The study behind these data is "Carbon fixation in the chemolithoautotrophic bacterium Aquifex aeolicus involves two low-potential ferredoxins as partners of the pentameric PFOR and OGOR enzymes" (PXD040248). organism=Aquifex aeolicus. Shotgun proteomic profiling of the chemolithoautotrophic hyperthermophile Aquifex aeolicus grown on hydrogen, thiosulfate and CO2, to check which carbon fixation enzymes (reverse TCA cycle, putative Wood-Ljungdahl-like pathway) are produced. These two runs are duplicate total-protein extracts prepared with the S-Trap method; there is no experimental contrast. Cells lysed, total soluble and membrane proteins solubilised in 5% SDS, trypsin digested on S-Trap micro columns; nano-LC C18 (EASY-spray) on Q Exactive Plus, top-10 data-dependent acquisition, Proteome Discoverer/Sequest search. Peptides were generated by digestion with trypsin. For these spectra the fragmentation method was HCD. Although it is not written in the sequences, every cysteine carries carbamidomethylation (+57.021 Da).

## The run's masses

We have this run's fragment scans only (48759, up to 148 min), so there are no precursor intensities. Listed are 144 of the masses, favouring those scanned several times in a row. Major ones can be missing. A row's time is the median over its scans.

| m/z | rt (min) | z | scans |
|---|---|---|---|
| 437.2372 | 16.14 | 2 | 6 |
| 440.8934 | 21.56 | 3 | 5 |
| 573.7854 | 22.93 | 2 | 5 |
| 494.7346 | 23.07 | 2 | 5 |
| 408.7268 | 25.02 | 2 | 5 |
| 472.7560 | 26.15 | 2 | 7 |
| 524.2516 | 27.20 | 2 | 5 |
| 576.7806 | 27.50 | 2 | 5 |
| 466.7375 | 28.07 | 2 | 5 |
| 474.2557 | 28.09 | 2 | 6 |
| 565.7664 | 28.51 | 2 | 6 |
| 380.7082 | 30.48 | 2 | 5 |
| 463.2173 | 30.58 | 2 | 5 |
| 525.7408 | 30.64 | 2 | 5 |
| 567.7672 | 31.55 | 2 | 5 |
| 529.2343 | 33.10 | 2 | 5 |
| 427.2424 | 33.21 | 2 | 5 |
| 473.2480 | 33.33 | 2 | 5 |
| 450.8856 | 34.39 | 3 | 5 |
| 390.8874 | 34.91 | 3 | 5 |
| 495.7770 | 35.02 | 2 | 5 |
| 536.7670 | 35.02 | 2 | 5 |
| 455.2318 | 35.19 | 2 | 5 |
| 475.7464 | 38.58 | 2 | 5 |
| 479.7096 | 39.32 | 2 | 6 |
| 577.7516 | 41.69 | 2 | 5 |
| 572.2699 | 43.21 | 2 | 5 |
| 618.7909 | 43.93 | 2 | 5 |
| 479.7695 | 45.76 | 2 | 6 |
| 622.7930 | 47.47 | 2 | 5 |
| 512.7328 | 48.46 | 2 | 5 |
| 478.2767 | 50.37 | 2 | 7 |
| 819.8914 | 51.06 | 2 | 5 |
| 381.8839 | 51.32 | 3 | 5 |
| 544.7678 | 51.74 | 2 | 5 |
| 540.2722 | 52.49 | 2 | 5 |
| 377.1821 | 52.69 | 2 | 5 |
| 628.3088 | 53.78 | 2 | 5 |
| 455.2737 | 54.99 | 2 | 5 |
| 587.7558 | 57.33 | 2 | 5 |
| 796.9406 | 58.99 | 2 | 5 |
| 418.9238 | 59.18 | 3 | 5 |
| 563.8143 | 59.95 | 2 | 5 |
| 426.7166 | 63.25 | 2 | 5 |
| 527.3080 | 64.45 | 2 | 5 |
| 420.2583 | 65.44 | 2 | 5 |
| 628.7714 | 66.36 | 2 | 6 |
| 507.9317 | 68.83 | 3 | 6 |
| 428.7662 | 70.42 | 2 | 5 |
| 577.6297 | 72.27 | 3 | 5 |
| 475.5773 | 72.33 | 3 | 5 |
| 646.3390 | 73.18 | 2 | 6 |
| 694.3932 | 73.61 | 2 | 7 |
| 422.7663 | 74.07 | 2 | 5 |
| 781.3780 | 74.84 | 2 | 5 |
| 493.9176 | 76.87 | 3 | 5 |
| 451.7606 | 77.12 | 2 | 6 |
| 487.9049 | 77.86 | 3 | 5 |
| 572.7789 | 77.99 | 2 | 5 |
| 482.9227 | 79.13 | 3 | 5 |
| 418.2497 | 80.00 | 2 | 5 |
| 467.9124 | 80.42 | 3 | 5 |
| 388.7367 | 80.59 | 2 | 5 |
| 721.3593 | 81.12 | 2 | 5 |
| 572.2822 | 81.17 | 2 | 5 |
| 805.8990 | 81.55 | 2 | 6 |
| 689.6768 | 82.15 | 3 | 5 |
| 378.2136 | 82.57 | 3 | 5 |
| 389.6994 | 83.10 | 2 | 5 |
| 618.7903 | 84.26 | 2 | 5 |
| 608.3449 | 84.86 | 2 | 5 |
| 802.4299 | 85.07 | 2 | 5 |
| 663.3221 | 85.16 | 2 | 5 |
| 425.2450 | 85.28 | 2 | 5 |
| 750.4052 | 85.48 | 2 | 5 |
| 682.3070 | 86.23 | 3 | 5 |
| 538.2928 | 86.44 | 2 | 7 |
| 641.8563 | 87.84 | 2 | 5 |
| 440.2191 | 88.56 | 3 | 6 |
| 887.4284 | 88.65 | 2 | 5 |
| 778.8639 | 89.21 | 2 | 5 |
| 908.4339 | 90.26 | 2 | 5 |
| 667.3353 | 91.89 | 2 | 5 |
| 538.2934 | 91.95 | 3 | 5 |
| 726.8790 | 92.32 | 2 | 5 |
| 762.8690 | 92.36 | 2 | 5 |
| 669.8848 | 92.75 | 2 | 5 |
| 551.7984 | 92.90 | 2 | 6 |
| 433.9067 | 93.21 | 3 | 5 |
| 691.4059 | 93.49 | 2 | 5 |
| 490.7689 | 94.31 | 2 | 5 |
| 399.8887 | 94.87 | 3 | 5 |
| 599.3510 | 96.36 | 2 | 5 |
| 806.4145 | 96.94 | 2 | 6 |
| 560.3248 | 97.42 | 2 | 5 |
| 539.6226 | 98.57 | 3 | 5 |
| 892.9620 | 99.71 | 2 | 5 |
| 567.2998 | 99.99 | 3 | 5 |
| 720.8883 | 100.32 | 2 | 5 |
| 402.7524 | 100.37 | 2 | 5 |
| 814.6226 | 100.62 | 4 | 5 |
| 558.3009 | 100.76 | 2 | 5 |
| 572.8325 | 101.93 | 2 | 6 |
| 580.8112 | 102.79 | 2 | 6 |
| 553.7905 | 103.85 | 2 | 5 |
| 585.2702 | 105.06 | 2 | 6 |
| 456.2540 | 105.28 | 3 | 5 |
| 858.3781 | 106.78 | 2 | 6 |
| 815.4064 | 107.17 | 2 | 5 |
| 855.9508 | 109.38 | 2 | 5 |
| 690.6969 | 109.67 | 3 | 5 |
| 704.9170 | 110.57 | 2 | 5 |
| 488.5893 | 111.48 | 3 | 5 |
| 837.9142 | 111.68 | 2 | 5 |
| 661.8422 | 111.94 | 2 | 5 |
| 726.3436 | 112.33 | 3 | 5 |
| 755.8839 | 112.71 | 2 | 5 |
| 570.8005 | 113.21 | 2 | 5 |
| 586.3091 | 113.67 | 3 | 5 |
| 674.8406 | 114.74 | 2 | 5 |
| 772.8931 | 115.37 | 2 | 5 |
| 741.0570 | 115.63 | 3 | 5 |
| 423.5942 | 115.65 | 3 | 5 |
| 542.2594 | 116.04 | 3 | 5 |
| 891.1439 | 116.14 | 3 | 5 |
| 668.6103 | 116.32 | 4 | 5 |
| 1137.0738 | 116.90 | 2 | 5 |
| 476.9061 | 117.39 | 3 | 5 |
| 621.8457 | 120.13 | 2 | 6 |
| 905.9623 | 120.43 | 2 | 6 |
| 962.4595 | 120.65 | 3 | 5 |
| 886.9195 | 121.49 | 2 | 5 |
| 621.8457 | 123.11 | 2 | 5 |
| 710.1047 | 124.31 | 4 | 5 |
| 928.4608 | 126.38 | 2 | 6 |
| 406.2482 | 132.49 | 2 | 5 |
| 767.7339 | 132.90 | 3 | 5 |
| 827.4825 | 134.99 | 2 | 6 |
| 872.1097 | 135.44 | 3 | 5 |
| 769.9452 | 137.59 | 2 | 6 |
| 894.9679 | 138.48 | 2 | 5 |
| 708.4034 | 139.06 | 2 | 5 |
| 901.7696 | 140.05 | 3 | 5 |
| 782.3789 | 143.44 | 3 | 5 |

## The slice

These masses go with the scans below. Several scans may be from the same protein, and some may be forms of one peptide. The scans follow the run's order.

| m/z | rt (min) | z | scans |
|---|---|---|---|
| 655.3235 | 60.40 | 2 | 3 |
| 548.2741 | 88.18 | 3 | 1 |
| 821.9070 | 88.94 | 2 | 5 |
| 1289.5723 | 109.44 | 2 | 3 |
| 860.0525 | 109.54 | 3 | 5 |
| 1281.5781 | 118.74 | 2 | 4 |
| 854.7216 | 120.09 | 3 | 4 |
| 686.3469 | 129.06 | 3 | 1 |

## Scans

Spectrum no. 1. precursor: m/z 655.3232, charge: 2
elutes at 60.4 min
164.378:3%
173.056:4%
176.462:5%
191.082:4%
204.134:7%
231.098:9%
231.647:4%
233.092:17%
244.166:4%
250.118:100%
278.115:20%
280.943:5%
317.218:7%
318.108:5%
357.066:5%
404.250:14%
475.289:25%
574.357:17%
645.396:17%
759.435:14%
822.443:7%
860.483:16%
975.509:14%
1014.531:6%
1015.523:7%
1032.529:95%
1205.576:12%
Call: NYGDTNAVASGLK (confidence 99%)
Protein: Ferredoxin oxidoreductase beta subunit (forB2, O67230)
Assignments: 250.118 a2; 1032.529 y11; 475.289 y5; 278.115 b2; 645.396 y7; 574.357 y6; 860.483 y9; 404.250 y4; 759.435 y8; 975.509 y10; 317.218 y3; 1014.531 y11-H2O; 318.108 b3-NH3; 173.056 int GD

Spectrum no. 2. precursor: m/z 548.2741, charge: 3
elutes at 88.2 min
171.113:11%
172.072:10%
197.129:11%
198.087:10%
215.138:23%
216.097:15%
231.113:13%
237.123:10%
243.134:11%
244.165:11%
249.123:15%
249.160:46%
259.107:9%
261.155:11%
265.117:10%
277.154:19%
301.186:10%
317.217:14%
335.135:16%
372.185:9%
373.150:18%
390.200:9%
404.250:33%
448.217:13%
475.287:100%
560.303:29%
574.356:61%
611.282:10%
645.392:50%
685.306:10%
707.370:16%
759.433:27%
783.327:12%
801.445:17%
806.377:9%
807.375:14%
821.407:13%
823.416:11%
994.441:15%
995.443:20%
Compared with scan 1, this peptide measures about 333.17 Da heavier. Recurring here: scan 1's y3, y4, y5, y6, y7 and y8. Moved by the same mass: that scan's b2 to 611.282 (b5 here).
Call: IYGNYGDTNAVASGLK (confidence 99%)
Protein: Ferredoxin oxidoreductase beta subunit (forB2, O67230)
Assignments: 475.287 y5; 574.356 y6; 645.392 y7; 249.160 a2; 404.250 y4; 759.433 y8; 277.154 b2; 335.135 int YGN; 216.097 int TN; 317.217 y3; 448.217 b4; 783.327 b7; 171.113 int AV; 198.087 int TN-H2O; 172.072 int GN; 611.282 b5

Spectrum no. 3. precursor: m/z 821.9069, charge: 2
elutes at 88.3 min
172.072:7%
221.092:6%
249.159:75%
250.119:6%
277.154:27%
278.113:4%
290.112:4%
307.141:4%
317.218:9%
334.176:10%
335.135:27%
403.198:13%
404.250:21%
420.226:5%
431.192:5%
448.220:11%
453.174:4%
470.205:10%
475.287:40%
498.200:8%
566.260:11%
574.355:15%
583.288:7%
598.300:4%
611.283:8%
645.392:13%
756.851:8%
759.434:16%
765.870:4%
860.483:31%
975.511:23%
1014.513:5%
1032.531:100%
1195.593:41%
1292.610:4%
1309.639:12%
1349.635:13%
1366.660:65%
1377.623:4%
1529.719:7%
Same neutral mass as scan 2, at another charge and at about the same time. Shared peaks include that scan's b4, b5, y3, y4, y5, y6, y7 and y8.
Call: IYGNYGDTNAVASGLK (confidence 99%)
Protein: Ferredoxin oxidoreductase beta subunit (forB2, O67230)
Assignments: 1032.531 y11; 249.159 a2; 1366.660 y14; 1195.593 y12; 475.287 y5; 860.483 y9; 335.135 int YGN; 277.154 b2; 975.511 y10; 404.250 y4; 759.434 y8; 574.355 y6; 645.392 y7; 1349.635 y14-NH3; 1309.639 y13; 448.220 b4; 334.176 b3; 317.218 y3; 756.851 y15-NH3 2+; 611.283 b5; 498.200 int YGNY; 172.072 int GN; 1529.719 y15; 583.288 a5; 221.092 int YG; 250.119 int NY-CO; 1014.513 y11-H2O; 431.192 b4-NH3; 420.226 a4; 1292.610 y13-NH3; 278.113 int NY; 598.300 y12 2+

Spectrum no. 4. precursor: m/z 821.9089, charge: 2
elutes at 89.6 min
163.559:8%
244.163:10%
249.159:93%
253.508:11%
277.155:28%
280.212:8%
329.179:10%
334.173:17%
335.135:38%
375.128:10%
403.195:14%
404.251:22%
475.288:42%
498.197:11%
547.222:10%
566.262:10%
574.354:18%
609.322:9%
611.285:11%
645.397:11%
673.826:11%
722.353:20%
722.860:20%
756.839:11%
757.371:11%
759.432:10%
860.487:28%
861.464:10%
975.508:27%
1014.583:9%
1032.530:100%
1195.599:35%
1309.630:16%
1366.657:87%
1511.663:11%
The same neutral mass as scan 2, in a different charge state. Shared peaks include that scan's b2, b5, y4, y5, y6, y7 and y8.
Call: IYGNYGDTNAVASGLK (confidence 99%)
Protein: Ferredoxin oxidoreductase beta subunit (forB2, O67230)
Assignments: 1032.530 y11; 249.159 a2; 1366.657 y14; 475.288 y5; 335.135 int YGN; 1195.599 y12; 860.487 y9; 277.155 b2; 975.508 y10; 404.251 y4; 574.354 y6; 334.173 b3; 1309.630 y13; 645.397 y7; 611.285 b5; 756.839 y15-NH3 2+; 498.197 int YGNY; 759.432 y8; 329.179 int AVAS

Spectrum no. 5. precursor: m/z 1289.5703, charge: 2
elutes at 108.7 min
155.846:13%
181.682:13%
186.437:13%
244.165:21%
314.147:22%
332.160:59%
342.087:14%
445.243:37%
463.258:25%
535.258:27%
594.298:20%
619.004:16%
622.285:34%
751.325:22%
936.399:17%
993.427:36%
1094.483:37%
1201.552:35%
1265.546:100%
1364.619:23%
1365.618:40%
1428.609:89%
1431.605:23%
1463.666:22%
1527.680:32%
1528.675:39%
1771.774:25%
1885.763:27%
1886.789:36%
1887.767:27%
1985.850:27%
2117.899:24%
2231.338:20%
Call: FTTIMVDNEVYGNTGGQESGM(ox)SPK (confidence 99%)
Protein: Ferredoxin oxidoreductase beta subunit (forB2, O67230)
Assignments: 1265.546 y13; 1428.609 y14; 332.160 b3-H2O; 1528.675 y15 iso1; 1094.483 y11; 445.243 b4-H2O; 993.427 y10; 1201.552 y13-CH4SO; 622.285 y6; 1527.680 y15; 535.258 y5; 1885.763 y18; 463.258 b4; 1364.619 y14-CH4SO; 751.325 y7; 244.165 y2; 594.298 b5; 936.399 y9

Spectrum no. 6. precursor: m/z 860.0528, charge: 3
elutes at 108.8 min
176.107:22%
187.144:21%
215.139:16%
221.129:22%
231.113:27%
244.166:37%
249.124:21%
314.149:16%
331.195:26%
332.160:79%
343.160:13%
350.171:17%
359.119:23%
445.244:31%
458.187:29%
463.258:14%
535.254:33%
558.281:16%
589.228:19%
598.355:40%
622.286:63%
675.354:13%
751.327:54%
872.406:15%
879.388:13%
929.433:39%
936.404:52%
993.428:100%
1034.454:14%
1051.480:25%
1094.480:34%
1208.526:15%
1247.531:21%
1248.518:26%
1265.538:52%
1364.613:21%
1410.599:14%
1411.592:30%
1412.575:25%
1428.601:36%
Same neutral mass as scan 5, at another charge and at about the same time. Recurring here: that scan's y5, y6, y7, y9, y10, y11, y13 and y14.
Call: FTTIMVDNEVYGNTGGQESGM(ox)SPK (confidence 99%)
Protein: Ferredoxin oxidoreductase beta subunit (forB2, O67230)
Assignments: 993.428 y10; 332.160 b3-H2O; 622.286 y6; 751.327 y7; 936.404 y9; 1265.538 y13; 929.433 y10-CH4SO; 244.166 y2; 1428.601 y14; 1094.480 y11; 535.254 y5; 445.244 b4-H2O; 1411.592 y14-NH3; 458.187 int VDNE; 231.113 b2-H2O; 331.195 y3; 1248.518 y13-NH3; 1051.480 b9; 359.119 int DNE; 221.129 a2; 1364.613 y14-CH4SO; 1247.531 y13-H2O; 187.144 int TI-CO; 249.124 b2; 350.171 b3; 215.139 int TI; 1208.526 y12; 872.406 y9-CH4SO; 1034.454 b9-NH3; 1410.599 y14-H2O; 463.258 b4; 879.388 y8; 343.160 int NEV; 675.354 b6-H2O

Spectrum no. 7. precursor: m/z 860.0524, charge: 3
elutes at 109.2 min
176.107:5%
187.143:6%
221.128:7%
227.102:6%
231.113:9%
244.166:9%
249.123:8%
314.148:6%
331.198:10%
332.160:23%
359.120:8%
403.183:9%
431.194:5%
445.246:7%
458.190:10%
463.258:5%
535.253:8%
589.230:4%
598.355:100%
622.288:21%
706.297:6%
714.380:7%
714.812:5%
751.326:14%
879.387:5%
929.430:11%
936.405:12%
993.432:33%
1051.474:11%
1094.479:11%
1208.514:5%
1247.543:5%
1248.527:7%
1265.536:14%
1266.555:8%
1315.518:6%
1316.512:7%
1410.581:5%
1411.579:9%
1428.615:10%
Same precursor as scan 6 and at about the same time. Shared peaks include scan 6's y7, y8, y9, y10, y11, y12, y13 and y14.
Call: FTTIMVDNEVYGNTGGQESGM(ox)SPK (confidence 99%)
Protein: Ferredoxin oxidoreductase beta subunit (forB2, O67230)
Assignments: 993.432 y10; 332.160 b3-H2O; 622.288 y6; 751.326 y7; 1265.536 y13; 936.405 y9; 929.430 y10-CH4SO; 1051.474 b9; 1094.479 y11; 1428.615 y14; 458.190 int VDNE; 331.198 y3; 1411.579 y14-NH3; 231.113 b2-H2O; 244.166 y2; 535.253 y5; 359.120 int DNE; 249.123 b2; 221.128 a2; 445.246 b4-H2O; 1248.527 y13-NH3; 706.297 y14-NH3 2+; 1208.514 y12; 1247.543 y13-H2O; 463.258 b4; 431.194 y8-H2O 2+; 1410.581 y14-H2O; 879.387 y8; 714.812 y14 2+

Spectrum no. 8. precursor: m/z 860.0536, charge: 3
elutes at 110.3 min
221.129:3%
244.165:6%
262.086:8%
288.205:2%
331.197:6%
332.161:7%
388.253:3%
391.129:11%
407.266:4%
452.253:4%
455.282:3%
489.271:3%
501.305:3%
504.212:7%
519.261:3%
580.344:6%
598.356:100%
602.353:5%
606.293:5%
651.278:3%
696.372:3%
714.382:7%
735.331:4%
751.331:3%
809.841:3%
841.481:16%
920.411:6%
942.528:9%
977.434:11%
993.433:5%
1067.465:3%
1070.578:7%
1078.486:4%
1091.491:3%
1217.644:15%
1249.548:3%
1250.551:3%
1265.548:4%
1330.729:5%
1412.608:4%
Call: FTTIM(ox)VDNEVYGNTGGQESGMSPK (confidence 90%)
Protein: Ferredoxin oxidoreductase beta subunit (forB2, O67230)
Assignments: 977.434 y10; 332.161 b3-H2O; 244.165 y2; 331.197 y3; 920.411 y9; 606.293 y6; 1412.608 y14; 1078.486 y11; 735.331 y7; 221.129 a2; 1250.551 y13 iso1; 1067.465 b9; 1249.548 y13; 519.261 y5

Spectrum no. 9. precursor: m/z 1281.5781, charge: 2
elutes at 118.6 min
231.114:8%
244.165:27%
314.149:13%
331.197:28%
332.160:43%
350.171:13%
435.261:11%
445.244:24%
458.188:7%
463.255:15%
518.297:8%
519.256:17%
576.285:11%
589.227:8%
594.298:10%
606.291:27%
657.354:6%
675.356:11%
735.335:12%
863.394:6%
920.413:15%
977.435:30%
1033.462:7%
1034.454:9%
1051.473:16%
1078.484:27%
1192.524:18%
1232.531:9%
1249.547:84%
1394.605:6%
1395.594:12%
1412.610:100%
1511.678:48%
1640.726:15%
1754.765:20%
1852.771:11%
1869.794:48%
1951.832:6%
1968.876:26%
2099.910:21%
Relative to scan 5, the neutral mass is about 15.98 Da lighter. Shared peaks include scan 5's b4, b5 and y2. Moved by the same mass: scan 5's y6 to 606.291, y7 to 735.335, y9 to 920.413, y10 to 977.435, y11 to 1078.484.
Call: FTTIMVDNEVYGNTGGQESGMSPK (confidence 99%)
Protein: Ferredoxin oxidoreductase beta subunit (forB2, O67230)
Assignments: 1412.610 y14; 1249.547 y13; 1511.678 y15; 1869.794 y18; 332.160 b3-H2O; 977.435 y10; 331.197 y3; 606.291 y6; 1078.484 y11; 244.165 y2; 1968.876 y19; 445.244 b4-H2O; 2099.910 y20; 1754.765 y17; 1192.524 y12; 519.256 y5; 1051.473 b9; 1640.726 y16; 920.413 y9; 463.255 b4; 350.171 b3; 1395.594 y14-NH3; 735.335 y7; 1852.771 y18-NH3; 675.356 b6-H2O; 576.285 b5-H2O; 435.261 a4; 594.298 b5; 1034.454 b9-NH3; 1232.531 y13-NH3; 231.114 b2-H2O; 1033.462 b9-H2O; 458.188 int VDNE; 863.394 y8; 1394.605 y14-H2O; 1951.832 y19-NH3

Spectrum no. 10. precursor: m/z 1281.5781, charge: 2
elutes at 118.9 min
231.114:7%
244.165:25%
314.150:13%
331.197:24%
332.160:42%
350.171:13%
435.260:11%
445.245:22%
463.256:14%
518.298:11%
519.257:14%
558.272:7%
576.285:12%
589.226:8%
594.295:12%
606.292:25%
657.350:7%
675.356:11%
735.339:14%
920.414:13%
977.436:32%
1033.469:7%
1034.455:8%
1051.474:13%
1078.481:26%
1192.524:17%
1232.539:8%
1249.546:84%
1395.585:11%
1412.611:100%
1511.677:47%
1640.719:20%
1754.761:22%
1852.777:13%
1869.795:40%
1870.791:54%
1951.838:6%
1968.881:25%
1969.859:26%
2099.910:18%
The same precursor as scan 9 and at about the same time. Recurring here: scan 9's y12, y13, y14, y15, y16, y17, y18 and y20.
Call: FTTIMVDNEVYGNTGGQESGMSPK (confidence 99%)
Protein: Ferredoxin oxidoreductase beta subunit (forB2, O67230)
Assignments: 1412.611 y14; 1249.546 y13; 1870.791 y18 iso1; 1511.677 y15; 332.160 b3-H2O; 1869.795 y18; 977.436 y10; 1078.481 y11; 244.165 y2; 606.292 y6; 331.197 y3; 445.245 b4-H2O; 1754.761 y17; 1640.719 y16; 2099.910 y20; 1192.524 y12; 519.257 y5; 463.256 b4; 735.339 y7; 1051.474 b9; 350.171 b3; 920.414 y9; 1852.777 y18-NH3; 594.295 b5; 576.285 b5-H2O; 1395.585 y14-NH3; 435.260 a4; 675.356 b6-H2O; 1034.455 b9-NH3; 231.114 b2-H2O; 1033.469 b9-H2O; 1951.838 y19-NH3

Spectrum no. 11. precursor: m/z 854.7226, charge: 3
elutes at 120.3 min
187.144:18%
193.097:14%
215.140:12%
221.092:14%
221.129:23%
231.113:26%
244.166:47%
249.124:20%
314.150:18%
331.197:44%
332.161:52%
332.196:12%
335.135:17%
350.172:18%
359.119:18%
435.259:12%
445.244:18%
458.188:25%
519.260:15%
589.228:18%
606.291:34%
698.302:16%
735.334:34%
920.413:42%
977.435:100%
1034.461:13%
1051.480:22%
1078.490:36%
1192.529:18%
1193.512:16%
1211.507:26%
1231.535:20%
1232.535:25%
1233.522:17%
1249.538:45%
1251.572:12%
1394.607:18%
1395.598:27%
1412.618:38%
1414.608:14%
Same neutral mass as scan 9, in a different charge state, but 2 min later. Recurring here: scan 9's y6, y7, y9, y10, y11, y12, y13 and y14.
Call: FTTIMVDNEVYGNTGGQESGMSPK (confidence 99%)
Protein: Ferredoxin oxidoreductase beta subunit (forB2, O67230)
Assignments: 977.435 y10; 332.161 b3-H2O; 244.166 y2; 1249.538 y13; 331.197 y3; 920.413 y9; 1412.618 y14; 1078.490 y11; 606.291 y6; 735.334 y7; 1395.598 y14-NH3; 231.113 b2-H2O; 1232.535 y13-NH3; 458.188 int VDNE; 221.129 a2; 1051.480 b9; 1231.535 y13-H2O; 249.124 b2; 187.144 int TI-CO; 1192.529 y12; 359.119 int DNE; 1394.607 y14-H2O; 445.244 b4-H2O; 350.172 b3; 335.135 int YGN; 698.302 y14-NH3 2+; 519.260 y5; 221.092 int YG; 193.097 int YG-CO; 1034.461 b9-NH3; 215.140 int TI

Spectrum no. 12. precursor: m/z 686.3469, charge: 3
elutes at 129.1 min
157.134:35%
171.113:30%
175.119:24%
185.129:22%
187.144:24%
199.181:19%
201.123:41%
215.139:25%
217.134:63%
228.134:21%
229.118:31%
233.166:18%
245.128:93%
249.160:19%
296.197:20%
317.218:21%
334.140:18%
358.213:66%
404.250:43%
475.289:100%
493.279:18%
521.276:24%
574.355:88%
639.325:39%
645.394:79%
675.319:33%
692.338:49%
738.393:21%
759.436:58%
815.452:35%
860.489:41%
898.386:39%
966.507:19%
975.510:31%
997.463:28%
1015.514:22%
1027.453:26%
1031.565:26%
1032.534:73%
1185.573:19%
Against scan 4, the neutral mass is about 414.22 Da heavier. The peaks in common include scan 4's y4, y5, y6, y7, y8, y9, y10 and y11.
Call: AVPFIYGNYGDTNAVASGLK (confidence 99%)
Protein: Ferredoxin oxidoreductase beta subunit (forB2, O67230)
Assignments: 475.289 y5; 245.128 int PF; 574.355 y6; 645.394 y7; 1032.534 y11; 358.213 int PFI; 217.134 int PF-CO; 759.436 y8; 692.338 int PFIYGN; 404.250 y4; 860.489 y9; 675.319 y14-NH3 2+; 975.510 y10; 171.113 b2; 521.276 int PFIY; 1015.514 y11-NH3; 317.218 y3

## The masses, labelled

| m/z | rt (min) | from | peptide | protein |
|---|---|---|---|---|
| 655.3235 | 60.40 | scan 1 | NYGDTNAVASGLK | forB2 |
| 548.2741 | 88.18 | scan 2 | IYGNYGDTNAVASGLK | forB2 |
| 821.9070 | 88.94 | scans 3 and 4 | IYGNYGDTNAVASGLK | forB2 |
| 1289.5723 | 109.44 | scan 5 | FTTIMVDNEVYGNTGGQESGM(ox)SPK | forB2 |
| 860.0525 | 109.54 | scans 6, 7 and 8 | FTTIMVDNEVYGNTGGQESGM(ox)SPK | forB2 |
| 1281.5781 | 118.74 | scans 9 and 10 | FTTIMVDNEVYGNTGGQESGMSPK | forB2 |
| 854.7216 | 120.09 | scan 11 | FTTIMVDNEVYGNTGGQESGMSPK | forB2 |
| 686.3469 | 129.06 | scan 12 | AVPFIYGNYGDTNAVASGLK | forB2 |

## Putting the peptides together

- Scans 1, 2, 3, 4, 5, 6, 7, 8, 9, 10, 11 and 12: 4 peptides of Ferredoxin oxidoreductase beta subunit (forB2, O67230). These scans cover residues 90-109 and 150-173 of its 289 residues.